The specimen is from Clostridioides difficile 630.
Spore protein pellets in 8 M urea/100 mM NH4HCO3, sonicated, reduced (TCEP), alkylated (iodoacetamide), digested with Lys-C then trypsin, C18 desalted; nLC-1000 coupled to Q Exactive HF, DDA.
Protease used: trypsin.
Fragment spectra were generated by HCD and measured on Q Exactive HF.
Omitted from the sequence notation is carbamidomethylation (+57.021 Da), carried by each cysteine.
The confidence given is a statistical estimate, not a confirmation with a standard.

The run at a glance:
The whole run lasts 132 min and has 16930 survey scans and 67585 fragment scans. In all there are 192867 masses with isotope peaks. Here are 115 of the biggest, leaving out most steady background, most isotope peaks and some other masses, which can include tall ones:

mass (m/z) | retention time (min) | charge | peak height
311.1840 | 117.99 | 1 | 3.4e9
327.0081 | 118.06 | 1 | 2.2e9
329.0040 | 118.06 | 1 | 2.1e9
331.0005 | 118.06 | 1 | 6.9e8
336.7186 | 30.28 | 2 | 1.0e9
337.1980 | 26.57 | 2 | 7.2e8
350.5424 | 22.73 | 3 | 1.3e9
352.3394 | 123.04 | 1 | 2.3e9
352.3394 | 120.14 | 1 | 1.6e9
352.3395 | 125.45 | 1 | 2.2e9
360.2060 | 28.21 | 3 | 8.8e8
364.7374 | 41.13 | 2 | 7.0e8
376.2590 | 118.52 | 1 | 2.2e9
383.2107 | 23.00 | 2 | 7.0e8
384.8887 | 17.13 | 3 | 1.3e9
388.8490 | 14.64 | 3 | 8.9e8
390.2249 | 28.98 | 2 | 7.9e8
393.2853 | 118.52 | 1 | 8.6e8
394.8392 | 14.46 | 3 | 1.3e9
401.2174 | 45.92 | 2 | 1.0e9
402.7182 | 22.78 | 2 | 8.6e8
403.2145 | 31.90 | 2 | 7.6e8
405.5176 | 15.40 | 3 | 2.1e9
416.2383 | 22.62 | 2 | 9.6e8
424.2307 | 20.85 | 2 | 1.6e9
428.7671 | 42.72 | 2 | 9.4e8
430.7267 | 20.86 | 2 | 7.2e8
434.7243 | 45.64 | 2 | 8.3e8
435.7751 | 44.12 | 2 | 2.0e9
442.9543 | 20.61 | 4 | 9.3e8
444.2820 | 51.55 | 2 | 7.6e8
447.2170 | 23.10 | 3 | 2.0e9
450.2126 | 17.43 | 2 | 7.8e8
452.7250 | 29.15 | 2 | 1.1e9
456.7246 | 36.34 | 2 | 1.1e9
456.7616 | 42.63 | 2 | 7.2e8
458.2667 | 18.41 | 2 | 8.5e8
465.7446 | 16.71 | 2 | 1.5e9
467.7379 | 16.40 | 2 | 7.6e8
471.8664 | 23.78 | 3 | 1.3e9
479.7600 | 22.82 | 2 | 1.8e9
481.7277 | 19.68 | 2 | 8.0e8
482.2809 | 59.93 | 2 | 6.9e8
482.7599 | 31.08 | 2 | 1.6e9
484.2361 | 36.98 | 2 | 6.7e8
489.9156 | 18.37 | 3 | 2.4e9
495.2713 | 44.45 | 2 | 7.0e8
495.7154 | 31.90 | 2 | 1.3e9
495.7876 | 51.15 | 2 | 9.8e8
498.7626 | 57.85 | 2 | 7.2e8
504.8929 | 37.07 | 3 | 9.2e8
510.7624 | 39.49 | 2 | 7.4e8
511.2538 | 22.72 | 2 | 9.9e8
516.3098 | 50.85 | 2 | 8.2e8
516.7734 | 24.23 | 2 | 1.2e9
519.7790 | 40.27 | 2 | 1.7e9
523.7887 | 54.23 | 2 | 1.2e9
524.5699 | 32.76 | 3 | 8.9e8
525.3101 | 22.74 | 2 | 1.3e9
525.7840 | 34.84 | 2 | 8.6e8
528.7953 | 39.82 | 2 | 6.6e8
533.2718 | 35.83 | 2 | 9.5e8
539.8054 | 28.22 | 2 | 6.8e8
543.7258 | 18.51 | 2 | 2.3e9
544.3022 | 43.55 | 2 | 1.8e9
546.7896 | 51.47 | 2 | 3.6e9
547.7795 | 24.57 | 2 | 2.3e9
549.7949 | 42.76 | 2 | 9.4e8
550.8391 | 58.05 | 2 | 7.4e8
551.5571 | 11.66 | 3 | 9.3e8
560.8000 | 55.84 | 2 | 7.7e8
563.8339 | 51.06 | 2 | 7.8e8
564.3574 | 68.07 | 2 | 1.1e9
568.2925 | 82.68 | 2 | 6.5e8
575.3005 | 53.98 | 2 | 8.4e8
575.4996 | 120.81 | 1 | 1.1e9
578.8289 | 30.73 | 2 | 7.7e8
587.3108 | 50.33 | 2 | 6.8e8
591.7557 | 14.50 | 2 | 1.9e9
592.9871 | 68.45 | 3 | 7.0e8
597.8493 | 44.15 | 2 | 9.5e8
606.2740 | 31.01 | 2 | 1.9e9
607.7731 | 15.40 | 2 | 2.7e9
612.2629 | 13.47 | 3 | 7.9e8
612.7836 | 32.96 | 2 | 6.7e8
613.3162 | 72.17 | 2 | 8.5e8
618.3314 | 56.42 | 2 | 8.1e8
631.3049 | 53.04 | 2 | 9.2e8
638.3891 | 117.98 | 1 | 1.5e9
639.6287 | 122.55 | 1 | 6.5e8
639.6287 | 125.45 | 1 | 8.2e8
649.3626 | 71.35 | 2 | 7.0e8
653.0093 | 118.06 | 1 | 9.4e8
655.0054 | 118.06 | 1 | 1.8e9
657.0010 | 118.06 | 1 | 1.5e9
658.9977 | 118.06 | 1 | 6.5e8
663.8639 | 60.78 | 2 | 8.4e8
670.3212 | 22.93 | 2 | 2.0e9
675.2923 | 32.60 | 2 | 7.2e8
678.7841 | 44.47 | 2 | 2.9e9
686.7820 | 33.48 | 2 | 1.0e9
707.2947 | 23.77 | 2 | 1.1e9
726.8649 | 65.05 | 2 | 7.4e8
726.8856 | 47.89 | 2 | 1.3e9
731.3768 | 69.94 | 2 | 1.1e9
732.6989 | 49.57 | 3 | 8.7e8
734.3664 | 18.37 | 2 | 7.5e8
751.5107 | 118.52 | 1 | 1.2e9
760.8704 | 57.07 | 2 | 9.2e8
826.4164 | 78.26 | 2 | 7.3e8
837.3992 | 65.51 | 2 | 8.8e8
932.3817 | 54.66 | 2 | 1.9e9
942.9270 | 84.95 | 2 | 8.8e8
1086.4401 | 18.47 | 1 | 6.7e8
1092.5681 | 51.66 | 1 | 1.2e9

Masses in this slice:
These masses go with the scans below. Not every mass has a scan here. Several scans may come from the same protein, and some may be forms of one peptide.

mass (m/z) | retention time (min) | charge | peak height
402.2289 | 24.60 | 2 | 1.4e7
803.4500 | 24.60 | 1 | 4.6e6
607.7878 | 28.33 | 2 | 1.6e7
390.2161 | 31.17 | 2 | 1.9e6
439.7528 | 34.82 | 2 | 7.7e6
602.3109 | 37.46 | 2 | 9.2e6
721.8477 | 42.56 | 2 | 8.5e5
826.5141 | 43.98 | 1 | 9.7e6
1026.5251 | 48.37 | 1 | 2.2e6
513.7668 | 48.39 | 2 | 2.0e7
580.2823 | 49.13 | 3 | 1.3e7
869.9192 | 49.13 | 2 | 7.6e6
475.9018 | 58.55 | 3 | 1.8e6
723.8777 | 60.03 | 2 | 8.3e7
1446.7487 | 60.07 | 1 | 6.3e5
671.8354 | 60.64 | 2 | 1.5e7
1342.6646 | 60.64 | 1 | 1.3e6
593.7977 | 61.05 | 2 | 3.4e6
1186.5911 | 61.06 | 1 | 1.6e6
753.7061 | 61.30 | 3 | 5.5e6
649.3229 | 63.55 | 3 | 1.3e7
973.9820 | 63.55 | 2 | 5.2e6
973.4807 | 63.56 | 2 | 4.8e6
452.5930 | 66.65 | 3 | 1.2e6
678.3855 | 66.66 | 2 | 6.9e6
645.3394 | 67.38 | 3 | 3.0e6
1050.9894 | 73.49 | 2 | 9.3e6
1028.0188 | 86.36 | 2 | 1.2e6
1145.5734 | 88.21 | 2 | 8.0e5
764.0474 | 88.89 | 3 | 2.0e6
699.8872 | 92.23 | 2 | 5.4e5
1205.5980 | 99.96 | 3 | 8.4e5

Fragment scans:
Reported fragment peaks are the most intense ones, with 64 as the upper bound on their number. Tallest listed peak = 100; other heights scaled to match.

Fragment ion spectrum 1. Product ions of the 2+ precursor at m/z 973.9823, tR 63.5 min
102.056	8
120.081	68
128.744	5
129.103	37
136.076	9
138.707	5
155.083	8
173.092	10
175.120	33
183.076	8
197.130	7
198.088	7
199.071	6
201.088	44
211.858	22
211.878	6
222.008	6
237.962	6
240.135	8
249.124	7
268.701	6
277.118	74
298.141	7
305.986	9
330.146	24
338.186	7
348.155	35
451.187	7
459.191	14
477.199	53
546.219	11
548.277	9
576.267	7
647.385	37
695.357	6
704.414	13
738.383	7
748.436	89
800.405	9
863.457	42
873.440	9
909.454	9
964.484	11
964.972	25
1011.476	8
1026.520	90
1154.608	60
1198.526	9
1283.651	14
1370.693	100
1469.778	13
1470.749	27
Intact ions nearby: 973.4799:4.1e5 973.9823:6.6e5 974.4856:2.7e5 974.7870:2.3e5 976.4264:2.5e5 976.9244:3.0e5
Best match: EAFEVSEKYDTPVLYR picked at isotope +1
Posterior probability: 99%
Source protein: Indolepyruvate oxidoreductase subunit IorA (iorA, Q181W5)
Interpreted peaks:
175.12,y(1) +R
338.19,y(2) +Y
647.39,y(5) +PVL
748.44,y(6) +T
863.46,y(7) +D
1026.52,y(8) +Y
1154.61,y(9) +K
1283.65,y(10) +E
1370.69,y(11) +S
1469.78,y(12) +V
873.44,y(14)(2+) +FE
201.09,b(2) +EA
348.16,b(3) +F
477.20,b(4) +E
576.27,b(5) +V
1198.53,b(10)
183.08,b(2)-H2O
330.15,b(3)-H2O
459.19,b(4)-H2O
102.06,a(1)
173.09,a(2)
964.48,precursor-H2O(2+)
964.97,precursor-NH3(2+)
197.13,int(PV)
249.12,int(FE-CO)
277.12,int(FE)
120.08,imm(F)
136.08,imm(Y)

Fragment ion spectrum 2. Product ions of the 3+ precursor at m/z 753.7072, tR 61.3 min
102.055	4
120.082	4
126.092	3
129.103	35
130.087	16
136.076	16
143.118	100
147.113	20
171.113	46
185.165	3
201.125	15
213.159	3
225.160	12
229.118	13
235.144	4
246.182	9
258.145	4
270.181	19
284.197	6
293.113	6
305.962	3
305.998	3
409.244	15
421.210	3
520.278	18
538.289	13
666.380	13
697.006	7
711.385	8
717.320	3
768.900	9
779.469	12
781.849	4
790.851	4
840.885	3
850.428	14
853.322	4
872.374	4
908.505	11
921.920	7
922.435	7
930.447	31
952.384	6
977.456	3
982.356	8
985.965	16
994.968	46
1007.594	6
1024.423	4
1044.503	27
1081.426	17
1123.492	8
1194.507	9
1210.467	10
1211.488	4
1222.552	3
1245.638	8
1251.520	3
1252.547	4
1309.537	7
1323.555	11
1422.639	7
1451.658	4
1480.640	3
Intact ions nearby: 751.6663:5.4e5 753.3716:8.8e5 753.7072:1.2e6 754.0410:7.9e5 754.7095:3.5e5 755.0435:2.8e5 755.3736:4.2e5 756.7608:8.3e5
Best match: GLVECYDREEVEIKEYVK picked at isotope +1
Posterior probability: 99%
Source protein: Indolepyruvate oxidoreductase subunit IorA (iorA, Q181W5)
Interpreted peaks:
147.11,y(1) +K
246.18,y(2) +V
409.24,y(3) +Y
538.29,y(4) +E
666.38,y(5) +K
779.47,y(6) +I
908.51,y(7) +E
711.39,y(11)(2+)
768.90,y(12)(2+) +D
850.43,y(13)(2+) +Y
930.45,y(14)(2+) +C
994.97,y(15)(2+) +E
1044.50,y(16)(2+) +V
171.11,b(2) +GL
270.18,b(3) +V
1251.52,b(10)
129.10,y(1)-H2O
130.09,y(1)-NH3
520.28,y(4)-H2O
921.92,y(14)-NH3(2+)
985.97,y(15)-H2O(2+)
143.12,a(2)
185.17,int(LV-CO)
201.13,int(VE-CO)
213.16,int(LV)
229.12,int(VE)
258.15,int(KE)
293.11,int(EY)
421.21,int(KEY)
102.06,imm(E)
136.08,imm(Y)

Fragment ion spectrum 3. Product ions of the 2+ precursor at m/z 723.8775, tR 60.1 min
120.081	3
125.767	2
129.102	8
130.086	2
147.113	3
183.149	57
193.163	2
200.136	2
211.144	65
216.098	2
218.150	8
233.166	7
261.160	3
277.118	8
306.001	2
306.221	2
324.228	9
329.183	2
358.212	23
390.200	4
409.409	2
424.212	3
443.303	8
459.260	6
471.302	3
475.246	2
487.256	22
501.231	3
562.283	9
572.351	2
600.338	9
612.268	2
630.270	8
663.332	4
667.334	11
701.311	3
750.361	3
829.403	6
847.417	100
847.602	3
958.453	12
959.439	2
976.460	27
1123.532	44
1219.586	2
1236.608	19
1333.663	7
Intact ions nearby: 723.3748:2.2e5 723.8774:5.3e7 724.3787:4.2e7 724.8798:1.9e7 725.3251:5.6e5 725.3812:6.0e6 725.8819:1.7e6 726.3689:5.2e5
Best match: IPLFEPSTSQEAK
Posterior probability: 99%
Source protein: Indolepyruvate oxidoreductase subunit IorA (iorA, Q181W5)
Interpreted peaks:
147.11,y(1) +K
218.15,y(2) +A
475.25,y(4) +QE
562.28,y(5) +S
663.33,y(6) +T
750.36,y(7) +S
847.42,y(8) +P
424.21,y(8)(2+)
976.46,y(9) +E
1123.53,y(10) +F
1236.61,y(11) +L
1333.66,y(12) +P
667.33,y(12)(2+)
211.14,b(2) +IP
324.23,b(3) +L
471.30,b(4) +F
600.34,b(5) +E
129.10,y(1)-H2O
130.09,y(1)-NH3
329.18,y(3)-H2O
829.40,y(8)-H2O
958.45,y(9)-H2O
959.44,y(9)-NH3
1219.59,y(11)-NH3
306.22,b(3)-H2O
183.15,a(2)
443.30,a(4)
216.10,int(SQ)
233.17,int(LF-CO)
261.16,int(LF)
277.12,int(FE)
358.21,int(PLF)
390.20,int(LFE)
487.26,int(PLFE)
501.23,int(PSTSQ)
630.27,int(PSTSQE)
120.08,imm(F)

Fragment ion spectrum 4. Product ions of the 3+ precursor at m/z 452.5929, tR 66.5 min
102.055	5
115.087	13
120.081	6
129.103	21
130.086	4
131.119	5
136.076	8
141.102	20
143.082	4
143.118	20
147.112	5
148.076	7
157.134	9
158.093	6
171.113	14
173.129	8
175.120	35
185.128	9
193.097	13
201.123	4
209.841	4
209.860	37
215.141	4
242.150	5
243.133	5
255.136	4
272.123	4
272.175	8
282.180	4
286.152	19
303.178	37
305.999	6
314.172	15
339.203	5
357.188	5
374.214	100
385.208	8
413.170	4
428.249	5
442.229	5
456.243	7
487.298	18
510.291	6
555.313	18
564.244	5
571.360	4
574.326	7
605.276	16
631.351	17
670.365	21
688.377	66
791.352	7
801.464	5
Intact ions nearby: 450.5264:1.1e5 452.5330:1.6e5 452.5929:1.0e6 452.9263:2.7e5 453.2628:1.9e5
Best match: VALEAAIGGSIAGAR
Posterior probability: 99%
Source protein: Indolepyruvate oxidoreductase subunit IorA (iorA, Q181W5)
Interpreted peaks:
175.12,y(1) +R
303.18,y(3) +GA
374.21,y(4) +A
487.30,y(5) +I
574.33,y(6) +S
631.35,y(7) +G
688.38,y(8) +G
801.46,y(9) +I
171.11,b(2) +VA
555.31,b(6)
158.09,y(1)-NH3
286.15,y(3)-NH3
357.19,y(4)-NH3
670.37,y(8)-H2O
143.12,a(2)
115.09,int(AA-CO)
143.08,int(AA)
157.13,int(AL-CO)
173.13,int(SI-CO)
185.13,int(AL)
201.12,int(SI)
242.15,int(AIG)
243.13,int(LE)
272.12,int(EAA)
314.17,int(ALE)
385.21,int(ALEA)
102.06,imm(E)

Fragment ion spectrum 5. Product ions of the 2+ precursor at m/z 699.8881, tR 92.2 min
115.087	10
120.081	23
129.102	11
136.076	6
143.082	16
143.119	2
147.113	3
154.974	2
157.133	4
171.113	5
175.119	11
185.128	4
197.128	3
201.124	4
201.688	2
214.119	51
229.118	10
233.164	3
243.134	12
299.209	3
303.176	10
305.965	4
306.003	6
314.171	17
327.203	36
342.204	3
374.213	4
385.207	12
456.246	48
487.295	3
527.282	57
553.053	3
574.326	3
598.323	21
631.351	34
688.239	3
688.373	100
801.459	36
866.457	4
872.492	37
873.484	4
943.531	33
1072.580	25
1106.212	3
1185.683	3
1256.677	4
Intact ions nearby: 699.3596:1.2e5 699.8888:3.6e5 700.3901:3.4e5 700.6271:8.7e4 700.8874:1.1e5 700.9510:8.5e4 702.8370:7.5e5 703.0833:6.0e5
Compared with scan 4, this peptide measures about 43.00 Da heavier. The peaks in common include scan 4's y(1), y(3), y(4), y(5), y(6), y(7), y(8) and y(9). Shifted by that mass: scan 4's b(2) to 214.12, b(6) to 598.32.
Best match: [+43.0058]-VALEAAIGGSIAGAR
Posterior probability: 90%
Source protein: Indolepyruvate oxidoreductase subunit IorA (iorA, Q181W5)
Interpreted peaks:
175.12,y(1) +R
303.18,y(3) +GA
374.21,y(4) +A
487.30,y(5) +I
574.33,y(6) +S
631.35,y(7) +G
688.37,y(8) +G
801.46,y(9) +I
872.49,y(10) +A
943.53,y(11) +A
1072.58,y(12) +E
1256.68,y(14) +AL
143.08,b(1) +[+43.0058]-V
214.12,b(2) +A
327.20,b(3) +L
456.25,b(4) +E
527.28,b(5) +A
598.32,b(6) +A
115.09,a(1)
299.21,a(3)
143.12,int(IG-CO)
157.13,int(AL-CO)
171.11,int(IG)
185.13,int(AL)
201.12,int(SI)
243.13,int(LE)
314.17,int(ALE)
385.21,int(ALEA)

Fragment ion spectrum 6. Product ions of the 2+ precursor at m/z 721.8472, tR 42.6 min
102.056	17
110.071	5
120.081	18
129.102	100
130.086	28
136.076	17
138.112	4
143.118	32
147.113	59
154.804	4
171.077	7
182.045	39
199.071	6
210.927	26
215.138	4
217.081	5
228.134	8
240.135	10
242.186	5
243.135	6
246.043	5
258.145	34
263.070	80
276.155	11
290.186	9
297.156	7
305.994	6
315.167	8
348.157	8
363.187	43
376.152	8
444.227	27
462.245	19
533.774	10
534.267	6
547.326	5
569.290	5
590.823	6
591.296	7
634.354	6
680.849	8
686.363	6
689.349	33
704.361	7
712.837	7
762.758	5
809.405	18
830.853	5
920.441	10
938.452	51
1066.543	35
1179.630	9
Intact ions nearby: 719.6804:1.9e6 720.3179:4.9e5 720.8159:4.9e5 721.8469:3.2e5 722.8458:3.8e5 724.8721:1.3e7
Best match: DM[+15.9949]IKEAFEVSEK picked at isotope +1
Posterior probability: 99%
Source protein: Indolepyruvate oxidoreductase subunit IorA (iorA, Q181W5)
Interpreted peaks:
147.11,y(1) +K
276.16,y(2) +E
363.19,y(3) +S
591.30,y(5) +EV
809.41,y(7) +AF
938.45,y(8) +E
1066.54,y(9) +K
533.77,y(9)(2+)
1179.63,y(10) +I
263.07,b(2) +DM[+15.9949]
376.15,b(3) +I
129.10,y(1)-H2O
130.09,y(1)-NH3
258.15,y(2)-H2O
920.44,y(8)-H2O
199.07,b(2)-CH4SO
569.29,b(5)-CH4SO
348.16,a(3)
689.35,precursor-CH4SO(2+)
712.84,precursor-NH3(2+)
217.08,int(SE)
242.19,int(IK)
102.06,imm(E)
120.08,imm(F)

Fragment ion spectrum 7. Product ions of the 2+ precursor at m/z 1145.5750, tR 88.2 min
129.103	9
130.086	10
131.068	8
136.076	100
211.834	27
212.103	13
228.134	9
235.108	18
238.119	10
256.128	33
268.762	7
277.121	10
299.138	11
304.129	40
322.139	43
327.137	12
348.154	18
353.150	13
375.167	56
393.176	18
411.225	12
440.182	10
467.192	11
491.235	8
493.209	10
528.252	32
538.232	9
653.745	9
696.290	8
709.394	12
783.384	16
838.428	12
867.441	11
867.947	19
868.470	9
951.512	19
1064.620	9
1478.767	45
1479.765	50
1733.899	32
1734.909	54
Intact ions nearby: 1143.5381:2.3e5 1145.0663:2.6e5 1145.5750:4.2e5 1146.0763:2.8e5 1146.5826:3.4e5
Best match: YASAYPGTPSTEILENIATYK picked at isotope +1
Posterior probability: 90%
Source protein: Indolepyruvate oxidoreductase subunit IorA (iorA, Q181W5)
Interpreted peaks:
411.23,y(3) +TYK
709.39,y(6) +NIA
838.43,y(7) +E
951.51,y(8) +L
1478.77,y(13)
1733.90,y(16) +PGT
867.44,y(16)(2+)
235.11,b(2) +YA
322.14,b(3) +S
393.18,b(4) +A
129.10,y(1)-H2O
130.09,y(1)-NH3
304.13,b(3)-H2O
375.17,b(4)-H2O
538.23,b(5)-H2O
228.13,int(NI)
238.12,int(PGT-H2O)
256.13,int(PGT)
136.08,imm(Y)
867.95,y(16)(2+) 13C
1479.77,y(13) 13C
1734.91,y(16) 13C

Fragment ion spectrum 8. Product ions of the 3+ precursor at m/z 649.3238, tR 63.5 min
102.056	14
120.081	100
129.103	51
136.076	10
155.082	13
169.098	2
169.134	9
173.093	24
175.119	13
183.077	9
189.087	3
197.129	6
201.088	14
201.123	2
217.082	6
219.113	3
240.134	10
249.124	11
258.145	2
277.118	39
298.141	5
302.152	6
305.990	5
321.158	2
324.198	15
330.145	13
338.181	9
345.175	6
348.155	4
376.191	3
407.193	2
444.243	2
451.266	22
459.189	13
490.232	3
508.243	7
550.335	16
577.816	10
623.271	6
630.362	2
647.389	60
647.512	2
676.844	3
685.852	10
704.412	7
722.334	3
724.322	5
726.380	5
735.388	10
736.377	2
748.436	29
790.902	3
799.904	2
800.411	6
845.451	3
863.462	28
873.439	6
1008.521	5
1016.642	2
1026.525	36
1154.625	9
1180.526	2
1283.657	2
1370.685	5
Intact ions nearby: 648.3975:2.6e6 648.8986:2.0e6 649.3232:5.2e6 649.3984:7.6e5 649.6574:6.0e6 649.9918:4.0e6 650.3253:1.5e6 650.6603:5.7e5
Best match: EAFEVSEKYDTPVLYR
Posterior probability: 99%
Source protein: Indolepyruvate oxidoreductase subunit IorA (iorA, Q181W5)
Interpreted peaks:
175.12,y(1) +R
338.18,y(2) +Y
451.27,y(3) +L
550.34,y(4) +V
647.39,y(5) +P
324.20,y(5)(2+)
748.44,y(6) +T
863.46,y(7) +D
1026.53,y(8) +Y
1154.63,y(9) +K
577.82,y(9)(2+)
1283.66,y(10) +E
1370.69,y(11) +S
685.85,y(11)(2+)
735.39,y(12)(2+) +V
799.90,y(13)(2+) +E
873.44,y(14)(2+) +F
201.09,b(2) +EA
348.16,b(3) +F
321.16,y(2)-NH3
630.36,y(5)-NH3
845.45,y(7)-H2O
1008.52,y(8)-H2O
676.84,y(11)-H2O(2+)
726.38,y(12)-H2O(2+)
790.90,y(13)-H2O(2+)
183.08,b(2)-H2O
330.15,b(3)-H2O
459.19,b(4)-H2O
1180.53,b(10)-H2O
102.06,a(1)
173.09,a(2)
169.13,int(PV-CO)
189.09,int(SE-CO)
197.13,int(PV)
217.08,int(SE)
219.11,int(AF)
240.13,int(EK-H2O)
249.12,int(FE-CO)
258.15,int(EK)
277.12,int(FE)
345.18,int(SEK)
407.19,int(KYD)
444.24,int(VSEK)
508.24,int(SEKY)
120.08,imm(F)
136.08,imm(Y)

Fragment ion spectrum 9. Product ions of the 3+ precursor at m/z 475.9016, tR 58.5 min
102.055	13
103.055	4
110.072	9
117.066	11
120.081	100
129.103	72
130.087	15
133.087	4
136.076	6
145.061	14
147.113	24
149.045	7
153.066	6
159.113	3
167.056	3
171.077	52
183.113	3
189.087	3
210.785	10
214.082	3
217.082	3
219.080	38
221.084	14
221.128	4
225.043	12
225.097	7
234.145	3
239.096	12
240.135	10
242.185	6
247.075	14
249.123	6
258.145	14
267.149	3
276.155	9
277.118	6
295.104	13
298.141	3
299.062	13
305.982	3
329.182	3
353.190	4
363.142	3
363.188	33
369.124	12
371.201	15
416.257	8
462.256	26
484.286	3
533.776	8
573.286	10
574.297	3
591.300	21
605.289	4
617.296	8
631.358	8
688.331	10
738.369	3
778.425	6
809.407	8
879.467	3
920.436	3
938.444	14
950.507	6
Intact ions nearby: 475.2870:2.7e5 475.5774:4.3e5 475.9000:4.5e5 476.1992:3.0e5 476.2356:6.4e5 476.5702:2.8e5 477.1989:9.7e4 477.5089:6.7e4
Best match: DMIKEAFEVSEK
Posterior probability: 99%
Source protein: Indolepyruvate oxidoreductase subunit IorA (iorA, Q181W5)
Interpreted peaks:
147.11,y(1) +K
276.16,y(2) +E
363.19,y(3) +S
462.26,y(4) +V
591.30,y(5) +E
738.37,y(6) +F
809.41,y(7) +A
938.44,y(8) +E
533.78,y(9)(2+) +K
247.08,b(2) +DM
617.30,b(5) +IKE
688.33,b(6) +A
129.10,y(1)-H2O
130.09,y(1)-NH3
258.15,y(2)-H2O
573.29,y(5)-H2O
920.44,y(8)-H2O
219.08,a(2)
189.09,int(SE-CO)
217.08,int(SE)
242.19,int(IK)
249.12,int(FE-CO)
277.12,int(FE)
329.18,int(KEA)
102.06,imm(E)
120.08,imm(F)

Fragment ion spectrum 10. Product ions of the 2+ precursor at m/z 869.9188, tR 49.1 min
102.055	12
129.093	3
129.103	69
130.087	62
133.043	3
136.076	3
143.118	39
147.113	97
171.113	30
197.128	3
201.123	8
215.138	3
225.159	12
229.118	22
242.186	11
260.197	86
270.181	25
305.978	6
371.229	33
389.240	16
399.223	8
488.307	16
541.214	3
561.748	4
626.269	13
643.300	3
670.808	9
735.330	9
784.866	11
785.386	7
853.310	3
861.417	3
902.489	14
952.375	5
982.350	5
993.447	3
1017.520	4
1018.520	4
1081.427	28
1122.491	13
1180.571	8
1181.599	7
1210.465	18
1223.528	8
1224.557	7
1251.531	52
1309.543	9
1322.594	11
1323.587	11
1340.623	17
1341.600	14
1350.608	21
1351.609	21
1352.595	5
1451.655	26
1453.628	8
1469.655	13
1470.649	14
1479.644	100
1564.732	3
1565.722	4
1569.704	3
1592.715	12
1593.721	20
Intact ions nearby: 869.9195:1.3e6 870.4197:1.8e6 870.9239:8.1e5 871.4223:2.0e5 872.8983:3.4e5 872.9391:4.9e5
Best match: GLVECYDREEVEIK
Posterior probability: 99%
Source protein: Indolepyruvate oxidoreductase subunit IorA (iorA, Q181W5)
Interpreted peaks:
147.11,y(1) +K
260.20,y(2) +I
389.24,y(3) +E
488.31,y(4) +V
902.49,y(7) +REE
1017.52,y(8) +D
1180.57,y(9) +Y
1340.62,y(10) +C
670.81,y(10)(2+)
1469.66,y(11) +E
735.33,y(11)(2+)
784.87,y(12)(2+) +V
171.11,b(2) +GL
270.18,b(3) +V
399.22,b(4) +E
993.45,b(8)
1122.49,b(9) +E
561.75,b(9)(2+)
1251.53,b(10) +E
626.27,b(10)(2+)
1350.61,b(11) +V
1479.64,b(12) +E
1592.72,b(13) +I
129.10,y(1)-H2O
130.09,y(1)-NH3
371.23,y(3)-H2O
1322.59,y(10)-H2O
1323.59,y(10)-NH3
1451.66,y(11)-H2O
143.12,a(2)
242.19,a(3)
1223.53,a(10)
1564.73,a(13)
861.42,precursor-NH3(2+)
201.12,int(VE-CO)
229.12,int(VE)
102.06,imm(E)
133.04,imm(C(cam))
136.08,imm(Y)
1018.52,y(8) 13C
1351.61,b(11) 13C
1470.65,y(11) 13C
1565.72,a(13) 13C
1593.72,b(13) 13C

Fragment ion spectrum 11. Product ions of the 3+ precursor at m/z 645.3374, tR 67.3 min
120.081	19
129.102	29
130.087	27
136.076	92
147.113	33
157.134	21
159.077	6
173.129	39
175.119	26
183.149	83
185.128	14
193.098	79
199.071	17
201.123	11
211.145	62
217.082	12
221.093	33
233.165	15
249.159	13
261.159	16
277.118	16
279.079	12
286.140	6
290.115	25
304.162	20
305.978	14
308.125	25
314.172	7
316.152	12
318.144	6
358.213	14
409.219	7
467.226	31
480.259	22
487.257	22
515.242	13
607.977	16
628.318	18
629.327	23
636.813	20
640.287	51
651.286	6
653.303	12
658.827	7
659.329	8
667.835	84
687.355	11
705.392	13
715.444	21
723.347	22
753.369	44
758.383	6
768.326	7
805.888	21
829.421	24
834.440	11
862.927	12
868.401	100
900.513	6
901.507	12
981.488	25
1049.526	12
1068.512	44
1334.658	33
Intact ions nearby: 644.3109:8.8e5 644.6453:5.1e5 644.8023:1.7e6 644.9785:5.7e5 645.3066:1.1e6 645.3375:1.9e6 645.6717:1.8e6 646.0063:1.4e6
Compared with scan 3, this peptide measures about 487.25 Da heavier. Shared peaks include that scan's b(2) and y(1). Moved by the same mass, divided by the ion's charge: that scan's y(2) to 705.39 (y(6) here), y(5) to 1049.53 (y(9) here), y(8) to 1334.66 (y(12) here), y(8)(2+) to 667.84 (y(12)(2+) here).
Best match: IPLFEPSTSQEAKDMIK
Posterior probability: 90%
Source protein: Indolepyruvate oxidoreductase subunit IorA (iorA, Q181W5)
Interpreted peaks:
147.11,y(1) +K
705.39,y(6)
834.44,y(7) +E
1049.53,y(9) +SQ
1334.66,y(12) +PST
667.84,y(12)(2+)
805.89,y(14)(2+) +FE
211.15,b(2) +IP
129.10,y(1)-H2O
130.09,y(1)-NH3
658.83,y(12)-H2O(2+)
659.33,y(12)-NH3(2+)
723.35,y(13)-H2O(2+)
183.15,a(2)
286.14,int(PST)
358.21,int(PLF)
487.26,int(PLFE)
120.08,imm(F)
Probably co-isolated: GYSIDLCAYAR (2+), giving y(1) 175.12, b(2) 221.09, b(3) 308.13, y(3) 409.22, y(4) 480.26, y(5) 640.29, y(6) 753.37, y(7) 868.40, y(8) 981.49, y(9) 1068.51

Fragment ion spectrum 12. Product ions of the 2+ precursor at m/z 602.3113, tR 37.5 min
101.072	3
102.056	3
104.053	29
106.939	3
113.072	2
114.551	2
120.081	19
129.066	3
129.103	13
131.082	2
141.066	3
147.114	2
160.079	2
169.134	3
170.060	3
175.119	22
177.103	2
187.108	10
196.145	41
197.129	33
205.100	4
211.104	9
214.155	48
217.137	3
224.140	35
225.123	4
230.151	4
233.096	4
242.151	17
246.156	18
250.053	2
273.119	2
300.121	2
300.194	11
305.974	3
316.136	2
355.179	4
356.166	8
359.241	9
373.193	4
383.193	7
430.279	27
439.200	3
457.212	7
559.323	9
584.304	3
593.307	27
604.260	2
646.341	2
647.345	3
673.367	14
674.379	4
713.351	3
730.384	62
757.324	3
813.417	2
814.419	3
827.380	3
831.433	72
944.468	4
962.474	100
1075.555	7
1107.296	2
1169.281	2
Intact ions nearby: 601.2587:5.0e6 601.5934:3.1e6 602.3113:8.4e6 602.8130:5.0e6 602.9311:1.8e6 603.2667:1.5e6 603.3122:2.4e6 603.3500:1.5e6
Best match: QLMTGNEAIAR
Posterior probability: 99%
Source protein: Indolepyruvate oxidoreductase subunit IorA (iorA, Q181W5)
Interpreted peaks:
175.12,y(1) +R
246.16,y(2) +A
359.24,y(3) +I
430.28,y(4) +A
559.32,y(5) +E
673.37,y(6) +N
730.38,y(7) +G
831.43,y(8) +T
962.47,y(9) +M
1075.56,y(10) +L
242.15,b(2) +QL
373.19,b(3) +M
713.35,y(7)-NH3
813.42,y(8)-H2O
814.42,y(8)-NH3
944.47,y(9)-H2O
224.14,b(2)-H2O
225.12,b(2)-NH3
355.18,b(3)-H2O
356.17,b(3)-NH3
457.21,b(4)-NH3
757.32,b(7)-NH3
827.38,b(8)-H2O
101.07,a(1)
214.16,a(2)
593.31,precursor-H2O(2+)
205.10,int(MT-CO)
233.10,int(MT)
273.12,int(TGN)
102.06,imm(E)
104.05,imm(M)

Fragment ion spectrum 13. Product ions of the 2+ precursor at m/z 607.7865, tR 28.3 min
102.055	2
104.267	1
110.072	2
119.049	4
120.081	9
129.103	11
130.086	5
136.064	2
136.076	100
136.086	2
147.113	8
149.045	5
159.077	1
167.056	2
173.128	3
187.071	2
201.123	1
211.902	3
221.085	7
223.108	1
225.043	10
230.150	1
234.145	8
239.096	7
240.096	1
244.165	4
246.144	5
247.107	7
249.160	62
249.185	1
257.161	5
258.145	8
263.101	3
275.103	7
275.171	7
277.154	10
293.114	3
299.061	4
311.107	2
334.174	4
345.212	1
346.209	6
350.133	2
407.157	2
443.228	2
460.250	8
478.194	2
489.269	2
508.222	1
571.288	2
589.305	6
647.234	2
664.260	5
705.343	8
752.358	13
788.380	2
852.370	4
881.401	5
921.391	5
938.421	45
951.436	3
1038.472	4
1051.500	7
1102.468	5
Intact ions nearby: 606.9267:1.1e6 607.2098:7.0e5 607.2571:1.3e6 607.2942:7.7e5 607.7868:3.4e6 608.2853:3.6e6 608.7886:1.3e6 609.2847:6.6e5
Best match: YLGEYENAQK
Posterior probability: 99%
Source protein: Isocitrate dehydrogenase NAD-dependent (icd, Q18A33)
Interpreted peaks:
147.11,y(1) +K
275.17,y(2) +Q
346.21,y(3) +A
460.25,y(4) +N
752.36,y(6) +YE
881.40,y(7) +E
938.42,y(8) +G
1051.50,y(9) +L
277.15,b(2) +YL
334.17,b(3) +G
129.10,y(1)-H2O
130.09,y(1)-NH3
257.16,y(2)-H2O
258.15,y(2)-NH3
443.23,y(4)-NH3
571.29,y(5)-H2O
921.39,y(8)-NH3
249.16,a(2)
159.08,int(GE-CO)
187.07,int(GE)
275.10,int(EY-H2O)
293.11,int(EY)
350.13,int(GEY)
407.16,int(YEN)
478.19,int(YENA)
102.06,imm(E)
136.08,imm(Y)

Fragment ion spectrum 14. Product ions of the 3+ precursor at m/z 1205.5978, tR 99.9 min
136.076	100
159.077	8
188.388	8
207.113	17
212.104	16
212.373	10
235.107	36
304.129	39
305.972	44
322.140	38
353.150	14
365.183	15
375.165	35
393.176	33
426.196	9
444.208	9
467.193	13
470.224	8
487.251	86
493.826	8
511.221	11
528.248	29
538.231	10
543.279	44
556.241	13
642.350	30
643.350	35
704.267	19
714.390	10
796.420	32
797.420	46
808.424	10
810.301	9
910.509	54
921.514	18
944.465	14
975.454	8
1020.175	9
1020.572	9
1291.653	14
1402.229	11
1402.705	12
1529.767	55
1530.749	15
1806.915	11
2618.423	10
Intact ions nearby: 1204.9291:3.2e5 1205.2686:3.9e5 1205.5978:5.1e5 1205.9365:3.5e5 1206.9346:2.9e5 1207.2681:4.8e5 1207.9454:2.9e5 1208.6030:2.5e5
Best match: YASAYPGTPSTEILEN[+0.9840]IATYKDAIVAEWAPNEK picked at isotope +1
Posterior probability: 40%
Other contenders: YASAYPGTPSTEILENIATYKDAIVAEWAPNEK picked at isotope +2 (confidence 20%)
The 1 Da shift has two readings: isotope or deamidation.
Source protein: Indolepyruvate oxidoreductase subunit IorA (iorA, Q181W5), if the peptide is right
Interpreted peaks for the leading candidate:
487.25,y(4)
1529.77,y(28)(2+)
235.11,b(2) +YA
322.14,b(3) +S
393.18,b(4) +A
556.24,b(5) +Y
470.22,y(4)-NH3
304.13,b(3)-H2O
375.17,b(4)-H2O
538.23,b(5)-H2O
207.11,a(2)
365.18,a(4)
528.25,a(5)
159.08,int(AS)
212.10,int(PN)
136.08,imm(Y)

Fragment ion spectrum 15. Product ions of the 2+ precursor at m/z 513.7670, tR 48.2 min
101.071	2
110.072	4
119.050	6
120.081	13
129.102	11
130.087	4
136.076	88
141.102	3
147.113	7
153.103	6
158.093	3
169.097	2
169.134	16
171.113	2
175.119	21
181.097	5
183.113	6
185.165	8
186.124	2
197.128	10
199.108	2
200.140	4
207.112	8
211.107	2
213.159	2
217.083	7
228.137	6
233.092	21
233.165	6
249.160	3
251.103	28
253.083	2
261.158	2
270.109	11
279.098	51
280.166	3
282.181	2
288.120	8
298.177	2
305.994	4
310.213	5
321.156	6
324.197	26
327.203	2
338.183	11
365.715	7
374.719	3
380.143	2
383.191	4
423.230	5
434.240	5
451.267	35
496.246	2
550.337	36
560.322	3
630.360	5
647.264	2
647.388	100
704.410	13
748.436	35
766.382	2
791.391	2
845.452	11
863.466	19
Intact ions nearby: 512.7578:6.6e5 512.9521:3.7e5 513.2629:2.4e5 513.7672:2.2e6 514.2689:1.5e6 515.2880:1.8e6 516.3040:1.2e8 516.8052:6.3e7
Relative to scan 8, this peptide measures about 919.43 Da lighter. Shared peaks include scan 8's y(1), y(2), y(3), y(4), y(5), y(5)(2+), y(6) and y(7).
Best match: YDTPVLYR
Posterior probability: 99%
Source protein: Indolepyruvate oxidoreductase subunit IorA (iorA, Q181W5)
Interpreted peaks:
175.12,y(1) +R
338.18,y(2) +Y
451.27,y(3) +L
550.34,y(4) +V
647.39,y(5) +P
324.20,y(5)(2+)
748.44,y(6) +T
374.72,y(6)(2+)
863.47,y(7) +D
279.10,b(2) +YD
380.14,b(3) +T
158.09,y(1)-NH3
321.16,y(2)-NH3
434.24,y(3)-NH3
630.36,y(5)-NH3
365.72,y(6)-H2O(2+)
845.45,y(7)-H2O
423.23,y(7)-H2O(2+)
251.10,a(2)
169.13,int(PV-CO)
171.11,int(TP-CO)
181.10,int(TP-H2O)
185.17,int(VL-CO)
197.13,int(PV)
199.11,int(TP)
213.16,int(VL)
217.08,int(DT)
280.17,int(TPV-H2O)
298.18,int(TPV)
310.21,int(PVL)
136.08,imm(Y)

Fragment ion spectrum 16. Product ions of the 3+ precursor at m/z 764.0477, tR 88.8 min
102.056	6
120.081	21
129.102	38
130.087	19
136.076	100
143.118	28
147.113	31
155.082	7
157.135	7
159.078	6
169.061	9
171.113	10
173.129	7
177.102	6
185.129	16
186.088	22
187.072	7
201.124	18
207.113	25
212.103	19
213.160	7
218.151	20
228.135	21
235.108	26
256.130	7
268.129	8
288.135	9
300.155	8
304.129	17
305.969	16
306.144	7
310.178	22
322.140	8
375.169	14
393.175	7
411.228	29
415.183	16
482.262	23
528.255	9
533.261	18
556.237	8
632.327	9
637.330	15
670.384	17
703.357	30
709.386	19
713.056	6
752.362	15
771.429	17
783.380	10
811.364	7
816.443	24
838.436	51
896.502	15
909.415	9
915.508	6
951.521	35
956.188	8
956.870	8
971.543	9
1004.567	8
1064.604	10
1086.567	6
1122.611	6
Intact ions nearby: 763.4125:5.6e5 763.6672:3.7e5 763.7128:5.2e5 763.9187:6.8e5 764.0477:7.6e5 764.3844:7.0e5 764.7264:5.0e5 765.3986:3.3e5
Best match: YASAYPGTPSTEILENIATYK picked at isotope +1
Posterior probability: 99%
Source protein: Indolepyruvate oxidoreductase subunit IorA (iorA, Q181W5)
Interpreted peaks:
147.11,y(1) +K
310.18,y(2) +Y
411.23,y(3) +T
482.26,y(4) +A
709.39,y(6) +NI
838.44,y(7) +E
951.52,y(8) +L
1064.60,y(9) +I
235.11,b(2) +YA
322.14,b(3) +S
393.18,b(4) +A
556.24,b(5) +Y
811.36,b(8) +PGT
129.10,y(1)-H2O
130.09,y(1)-NH3
304.13,b(3)-H2O
375.17,b(4)-H2O
207.11,a(2)
155.08,int(PG)
157.14,int(IA-CO)
159.08,int(AS)
185.13,int(IA)
228.14,int(NI)
256.13,int(PGT)
415.18,int(PSTE)
102.06,imm(E)
136.08,imm(Y)

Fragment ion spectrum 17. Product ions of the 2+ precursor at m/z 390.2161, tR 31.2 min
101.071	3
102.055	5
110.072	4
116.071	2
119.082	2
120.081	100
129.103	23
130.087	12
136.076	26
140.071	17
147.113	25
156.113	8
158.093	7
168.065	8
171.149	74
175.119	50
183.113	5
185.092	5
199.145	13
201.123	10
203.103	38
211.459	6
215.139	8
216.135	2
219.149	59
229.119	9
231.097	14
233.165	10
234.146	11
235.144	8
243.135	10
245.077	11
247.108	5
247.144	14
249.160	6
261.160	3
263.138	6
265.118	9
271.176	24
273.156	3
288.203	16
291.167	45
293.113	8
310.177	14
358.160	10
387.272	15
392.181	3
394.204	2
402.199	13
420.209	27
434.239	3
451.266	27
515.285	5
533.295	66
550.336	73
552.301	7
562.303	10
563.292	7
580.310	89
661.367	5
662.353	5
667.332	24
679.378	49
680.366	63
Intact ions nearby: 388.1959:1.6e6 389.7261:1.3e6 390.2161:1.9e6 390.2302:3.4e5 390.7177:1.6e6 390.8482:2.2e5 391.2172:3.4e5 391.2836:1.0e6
Best match: VFLEGSK
Posterior probability: 90%
Source protein: Isocitrate dehydrogenase NAD-dependent (icd, Q18A33)
Interpreted peaks:
147.11,y(1) +K
234.15,y(2) +S
291.17,y(3) +G
420.21,y(4) +E
533.30,y(5) +L
680.37,y(6) +F
247.14,b(2) +VF
129.10,y(1)-H2O
130.09,y(1)-NH3
216.14,y(2)-H2O
273.16,y(3)-H2O
402.20,y(4)-H2O
515.29,y(5)-H2O
662.35,y(6)-H2O
219.15,a(2)
102.06,imm(E)
120.08,imm(F)

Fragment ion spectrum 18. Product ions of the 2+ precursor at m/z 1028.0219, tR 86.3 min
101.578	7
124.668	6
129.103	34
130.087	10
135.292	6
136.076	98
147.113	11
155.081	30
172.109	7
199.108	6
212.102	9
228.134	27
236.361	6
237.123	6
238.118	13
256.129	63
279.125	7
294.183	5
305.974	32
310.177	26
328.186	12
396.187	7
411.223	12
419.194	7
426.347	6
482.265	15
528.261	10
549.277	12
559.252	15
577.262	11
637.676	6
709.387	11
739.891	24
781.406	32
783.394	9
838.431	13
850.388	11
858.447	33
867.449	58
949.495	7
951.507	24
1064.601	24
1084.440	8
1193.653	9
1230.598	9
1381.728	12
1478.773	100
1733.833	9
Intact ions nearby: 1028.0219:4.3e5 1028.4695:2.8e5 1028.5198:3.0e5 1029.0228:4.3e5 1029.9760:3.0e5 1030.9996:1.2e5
Best match: SAYPGTPSTEILENIATYK
Posterior probability: 99%
Source protein: Indolepyruvate oxidoreductase subunit IorA (iorA, Q181W5)
Interpreted peaks:
147.11,y(1) +K
310.18,y(2) +Y
411.22,y(3) +T
482.27,y(4) +A
709.39,y(6) +NI
838.43,y(7) +E
951.51,y(8) +L
1064.60,y(9) +I
1193.65,y(10) +E
1381.73,y(12) +ST
1478.77,y(13) +P
739.89,y(13)(2+)
867.45,y(16)(2+) +PGT
419.19,b(4)
577.26,b(6) +GT
129.10,y(1)-H2O
130.09,y(1)-NH3
781.41,y(14)-H2O(2+)
858.45,y(16)-H2O(2+)
559.25,b(6)-H2O
155.08,int(PG)
199.11,int(TP)
228.13,int(NI)
238.12,int(PGT-H2O)
256.13,int(PGT)
136.08,imm(Y)

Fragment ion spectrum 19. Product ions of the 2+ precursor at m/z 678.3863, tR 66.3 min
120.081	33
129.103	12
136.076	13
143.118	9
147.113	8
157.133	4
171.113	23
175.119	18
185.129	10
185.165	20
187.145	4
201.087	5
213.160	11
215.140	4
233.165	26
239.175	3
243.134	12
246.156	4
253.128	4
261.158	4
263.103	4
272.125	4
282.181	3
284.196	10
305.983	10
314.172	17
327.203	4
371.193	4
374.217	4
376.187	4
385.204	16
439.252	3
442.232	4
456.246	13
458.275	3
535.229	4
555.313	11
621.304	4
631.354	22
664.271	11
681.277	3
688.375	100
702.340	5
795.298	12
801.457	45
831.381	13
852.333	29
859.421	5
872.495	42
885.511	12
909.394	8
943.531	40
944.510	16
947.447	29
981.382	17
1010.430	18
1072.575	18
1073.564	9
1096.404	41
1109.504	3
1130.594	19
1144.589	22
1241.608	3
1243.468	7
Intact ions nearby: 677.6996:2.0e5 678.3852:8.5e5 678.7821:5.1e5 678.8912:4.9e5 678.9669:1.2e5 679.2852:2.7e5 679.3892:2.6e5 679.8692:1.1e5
Same neutral mass as scan 4, at another charge and at about the same time. The peaks in common include that scan's b(2), b(6), y(1), y(4), y(7), y(8) and y(9).
Best match: VALEAAIGGSIAGAR
Posterior probability: 99%
Source protein: Indolepyruvate oxidoreductase subunit IorA (iorA, Q181W5)
Interpreted peaks:
175.12,y(1) +R
246.16,y(2) +A
374.22,y(4) +AG
631.35,y(7) +GSI
688.38,y(8) +G
801.46,y(9) +I
872.50,y(10) +A
943.53,y(11) +A
1072.58,y(12) +E
171.11,b(2) +VA
284.20,b(3) +L
555.31,b(6) +EAA
143.12,a(2)
272.13,int(EAA)
314.17,int(ALE)

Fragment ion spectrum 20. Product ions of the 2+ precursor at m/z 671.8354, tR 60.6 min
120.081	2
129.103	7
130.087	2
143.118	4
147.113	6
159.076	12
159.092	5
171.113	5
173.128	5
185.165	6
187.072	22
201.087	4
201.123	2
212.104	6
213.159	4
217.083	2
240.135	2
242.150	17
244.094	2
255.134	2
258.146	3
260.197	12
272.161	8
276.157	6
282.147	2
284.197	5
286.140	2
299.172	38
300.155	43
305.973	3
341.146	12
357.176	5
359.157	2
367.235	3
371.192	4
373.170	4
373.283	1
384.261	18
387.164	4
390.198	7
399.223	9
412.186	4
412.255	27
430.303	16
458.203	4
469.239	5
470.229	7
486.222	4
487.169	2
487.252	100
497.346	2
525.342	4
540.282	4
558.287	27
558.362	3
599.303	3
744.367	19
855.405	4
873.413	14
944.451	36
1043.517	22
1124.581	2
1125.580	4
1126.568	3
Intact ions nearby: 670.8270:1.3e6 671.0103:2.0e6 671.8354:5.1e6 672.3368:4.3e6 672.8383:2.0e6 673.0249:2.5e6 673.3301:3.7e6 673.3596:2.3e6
Best match: DAIVAEWAPNEK
Posterior probability: 99%
Source protein: Indolepyruvate oxidoreductase subunit IorA (iorA, Q181W5)
Interpreted peaks:
147.11,y(1) +K
276.16,y(2) +E
390.20,y(3) +N
487.25,y(4) +P
558.29,y(5) +A
744.37,y(6) +W
873.41,y(7) +E
944.45,y(8) +A
1043.52,y(9) +V
187.07,b(2) +DA
300.16,b(3) +I
399.22,b(4) +V
599.30,b(6) +AE
129.10,y(1)-H2O
130.09,y(1)-NH3
258.15,y(2)-H2O
373.17,y(3)-NH3
469.24,y(4)-H2O
470.23,y(4)-NH3
540.28,y(5)-H2O
855.41,y(7)-H2O
282.15,b(3)-H2O
159.08,a(2)
272.16,a(3)
143.12,int(VA-CO)
171.11,int(VA)
185.17,int(IV-CO)
201.09,int(AE)
212.10,int(PN)
213.16,int(IV)
244.09,int(NE)
284.20,int(AIV)
341.15,int(PNE)
387.16,int(AEW)
412.19,int(APNE)
458.20,int(AEWA)
159.09,imm(W)

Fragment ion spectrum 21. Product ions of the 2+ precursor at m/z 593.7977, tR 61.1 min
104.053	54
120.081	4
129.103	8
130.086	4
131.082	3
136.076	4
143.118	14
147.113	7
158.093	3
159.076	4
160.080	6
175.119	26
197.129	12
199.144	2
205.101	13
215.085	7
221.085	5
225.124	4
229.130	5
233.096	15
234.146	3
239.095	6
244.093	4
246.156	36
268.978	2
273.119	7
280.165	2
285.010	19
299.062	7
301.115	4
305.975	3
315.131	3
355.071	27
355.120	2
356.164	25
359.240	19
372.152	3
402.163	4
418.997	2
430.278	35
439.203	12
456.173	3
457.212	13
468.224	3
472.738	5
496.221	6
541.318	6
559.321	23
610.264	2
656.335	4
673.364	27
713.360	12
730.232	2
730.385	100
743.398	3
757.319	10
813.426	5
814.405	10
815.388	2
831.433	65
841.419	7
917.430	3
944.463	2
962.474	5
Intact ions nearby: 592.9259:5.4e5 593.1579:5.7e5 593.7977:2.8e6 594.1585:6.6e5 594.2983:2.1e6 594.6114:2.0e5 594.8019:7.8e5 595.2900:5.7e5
Against scan 12, this peptide measures about 17.03 Da lighter. The peaks in common include scan 12's y(2), y(3), y(4), y(5), y(6), y(7), y(8) and y(9). Shifted by that mass: scan 12's b(2) to 225.12, b(3) to 356.16.
Best match: [-17.0265]-QLMTGNEAIAR
Posterior probability: 99%
Source protein: Indolepyruvate oxidoreductase subunit IorA (iorA, Q181W5)
Interpreted peaks:
175.12,y(1) +R
246.16,y(2) +A
359.24,y(3) +I
430.28,y(4) +A
559.32,y(5) +E
280.17,y(5)(2+)
673.36,y(6) +N
730.39,y(7) +G
831.43,y(8) +T
962.47,y(9) +M
225.12,b(2) +[-17.0265]-QL
356.16,b(3) +M
457.21,b(4) +T
757.32,b(7) +GNE
158.09,y(1)-NH3
229.13,y(2)-NH3
656.34,y(6)-NH3
713.36,y(7)-NH3
813.43,y(8)-H2O
814.41,y(8)-NH3
944.46,y(9)-H2O
472.74,y(9)-H2O(2+)
439.20,b(4)-H2O
496.22,b(5)-H2O
610.26,b(6)-H2O
197.13,a(2)
131.08,int(TG-CO)
159.08,int(TG)
205.10,int(MT-CO)
215.09,int(MT-H2O)
233.10,int(MT)
244.09,int(NE)
273.12,int(TGN)
301.12,int(GNE)
315.13,int(NEA)
372.15,int(GNEA)
402.16,int(TGNE)
104.05,imm(M)

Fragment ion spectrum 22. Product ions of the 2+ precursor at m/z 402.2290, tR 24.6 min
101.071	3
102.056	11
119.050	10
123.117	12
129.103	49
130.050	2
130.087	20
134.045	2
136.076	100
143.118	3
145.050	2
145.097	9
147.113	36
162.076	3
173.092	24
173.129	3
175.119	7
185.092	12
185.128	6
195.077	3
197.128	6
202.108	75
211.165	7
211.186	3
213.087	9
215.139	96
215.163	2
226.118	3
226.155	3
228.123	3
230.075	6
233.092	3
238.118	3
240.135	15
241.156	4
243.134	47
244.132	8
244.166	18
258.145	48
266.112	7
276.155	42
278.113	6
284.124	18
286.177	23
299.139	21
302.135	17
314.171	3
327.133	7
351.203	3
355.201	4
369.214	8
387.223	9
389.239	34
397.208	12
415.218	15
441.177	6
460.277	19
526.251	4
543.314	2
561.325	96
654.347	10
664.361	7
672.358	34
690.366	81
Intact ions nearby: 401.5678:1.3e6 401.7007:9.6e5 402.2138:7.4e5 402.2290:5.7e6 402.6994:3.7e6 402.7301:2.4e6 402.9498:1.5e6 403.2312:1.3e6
Best match: IETALEK
Posterior probability: 99%
Source protein: Isocitrate dehydrogenase NAD-dependent (icd, Q18A33)
Interpreted peaks:
147.11,y(1) +K
276.16,y(2) +E
389.24,y(3) +L
460.28,y(4) +A
561.33,y(5) +T
690.37,y(6) +E
243.13,b(2) +IE
415.22,b(4) +TA
129.10,y(1)-H2O
130.09,y(1)-NH3
258.15,y(2)-H2O
543.31,y(5)-H2O
672.36,y(6)-H2O
397.21,b(4)-H2O
215.14,a(2)
387.22,a(4)
145.10,int(TA-CO)
173.09,int(TA)
185.13,int(AL)
284.12,int(ETA-H2O)
286.18,int(TAL)
302.14,int(ETA)
314.17,int(ALE)
102.06,imm(E)

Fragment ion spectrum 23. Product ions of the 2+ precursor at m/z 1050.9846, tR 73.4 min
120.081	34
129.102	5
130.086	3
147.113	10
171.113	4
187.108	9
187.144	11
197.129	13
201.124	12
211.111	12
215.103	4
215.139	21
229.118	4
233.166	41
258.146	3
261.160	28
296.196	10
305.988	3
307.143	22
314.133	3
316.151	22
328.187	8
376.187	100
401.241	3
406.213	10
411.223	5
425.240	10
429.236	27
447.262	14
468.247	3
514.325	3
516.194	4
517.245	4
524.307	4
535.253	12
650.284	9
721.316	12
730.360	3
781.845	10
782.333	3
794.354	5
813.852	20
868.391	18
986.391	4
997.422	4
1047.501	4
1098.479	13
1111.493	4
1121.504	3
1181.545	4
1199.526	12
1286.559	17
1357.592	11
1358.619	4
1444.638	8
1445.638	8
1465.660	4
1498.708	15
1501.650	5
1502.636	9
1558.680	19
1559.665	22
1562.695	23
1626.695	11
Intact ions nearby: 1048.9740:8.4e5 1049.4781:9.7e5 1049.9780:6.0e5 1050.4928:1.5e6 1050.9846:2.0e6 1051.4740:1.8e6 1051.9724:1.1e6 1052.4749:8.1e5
Best match: LTVDLGGSASTTEFADEVCK picked at isotope +1
Posterior probability: 90%
Source protein: Isocitrate dehydrogenase NAD-dependent (icd, Q18A33)
Interpreted peaks:
147.11,y(1) +K
307.14,y(2) +C
406.21,y(3) +V
535.25,y(4) +E
650.28,y(5) +D
721.32,y(6) +A
868.39,y(7) +F
997.42,y(8) +E
1098.48,y(9) +T
1199.53,y(10) +T
1286.56,y(11) +S
1357.59,y(12) +A
1444.64,y(13) +S
1501.65,y(14) +G
1558.68,y(15) +G
215.14,b(2) +LT
429.24,b(4) +VD
129.10,y(1)-H2O
130.09,y(1)-NH3
517.25,y(4)-H2O
197.13,b(2)-H2O
296.20,b(3)-H2O
411.22,b(4)-H2O
524.31,b(5)-H2O
187.14,a(2)
401.24,a(4)
171.11,int(LG)
187.11,int(VD-CO)
201.12,int(TV)
215.10,int(VD)
229.12,int(DL)
316.15,int(TVD)
328.19,int(VDL)
120.08,imm(F)
1445.64,y(13) 13C

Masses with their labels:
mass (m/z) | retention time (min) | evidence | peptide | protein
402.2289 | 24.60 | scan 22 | IETALEK | icd
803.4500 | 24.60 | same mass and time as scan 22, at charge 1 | IETALEK | icd
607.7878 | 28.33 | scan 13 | YLGEYENAQK | icd
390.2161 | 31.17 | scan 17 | VFLEGSK | icd
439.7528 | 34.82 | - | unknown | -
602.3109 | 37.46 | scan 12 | QLMTGNEAIAR | iorA
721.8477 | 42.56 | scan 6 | DM[+15.9949]IKEAFEVSEK picked at isotope +1 | iorA
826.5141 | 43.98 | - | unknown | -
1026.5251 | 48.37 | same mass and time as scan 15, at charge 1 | YDTPVLYR | iorA
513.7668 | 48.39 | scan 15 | YDTPVLYR | iorA
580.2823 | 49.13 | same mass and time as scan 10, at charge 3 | GLVECYDREEVEIK | iorA
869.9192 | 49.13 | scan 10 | GLVECYDREEVEIK | iorA
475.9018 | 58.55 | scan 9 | DMIKEAFEVSEK | iorA
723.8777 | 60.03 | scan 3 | IPLFEPSTSQEAK | iorA
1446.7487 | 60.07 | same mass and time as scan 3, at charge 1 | IPLFEPSTSQEAK | iorA
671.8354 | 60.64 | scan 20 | DAIVAEWAPNEK | iorA
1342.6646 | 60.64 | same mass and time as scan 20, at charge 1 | DAIVAEWAPNEK | iorA
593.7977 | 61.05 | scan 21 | [-17.0265]-QLMTGNEAIAR | iorA
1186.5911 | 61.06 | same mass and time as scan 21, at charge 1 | [-17.0265]-QLMTGNEAIAR | iorA
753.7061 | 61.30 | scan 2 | GLVECYDREEVEIKEYVK picked at isotope +1 | iorA
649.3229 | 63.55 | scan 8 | EAFEVSEKYDTPVLYR | iorA
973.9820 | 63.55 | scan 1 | EAFEVSEKYDTPVLYR picked at isotope +1 | iorA
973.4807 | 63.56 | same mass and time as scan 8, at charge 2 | EAFEVSEKYDTPVLYR | iorA
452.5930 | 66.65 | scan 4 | VALEAAIGGSIAGAR | iorA
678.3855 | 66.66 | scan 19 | VALEAAIGGSIAGAR | iorA
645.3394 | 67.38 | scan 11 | IPLFEPSTSQEAKDMIK | iorA
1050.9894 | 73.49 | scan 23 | LTVDLGGSASTTEFADEVCK picked at isotope +1 | icd
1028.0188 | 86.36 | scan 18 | SAYPGTPSTEILENIATYK | iorA
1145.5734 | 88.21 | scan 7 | YASAYPGTPSTEILENIATYK picked at isotope +1 | iorA
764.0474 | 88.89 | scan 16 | YASAYPGTPSTEILENIATYK picked at isotope +1 | iorA
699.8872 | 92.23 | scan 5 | [+43.0058]-VALEAAIGGSIAGAR | iorA
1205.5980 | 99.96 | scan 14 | YASAYPGTPSTEILEN[+0.9840]IATYKDAIVAEWAPNEK picked at isotope +1 (only a guess) | iorA, if the peptide is right

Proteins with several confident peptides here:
- Scans 1, 2, 3, 4, 5, 6, 7, 8, 9, 10, 11, 12, 15, 16, 18, 19, 20 and 21: 12 peptides of Indolepyruvate oxidoreductase subunit IorA (iorA, Q181W5). These scans cover residues 3-13, 22-69, 126-158 and 168-185 of its 595 residues. Scan 14 may belong here too.
- Scans 13, 17, 22 and 23: 4 peptides of Isocitrate dehydrogenase NAD-dependent (icd, Q18A33). These scans cover residues 285-328 of its 331 residues.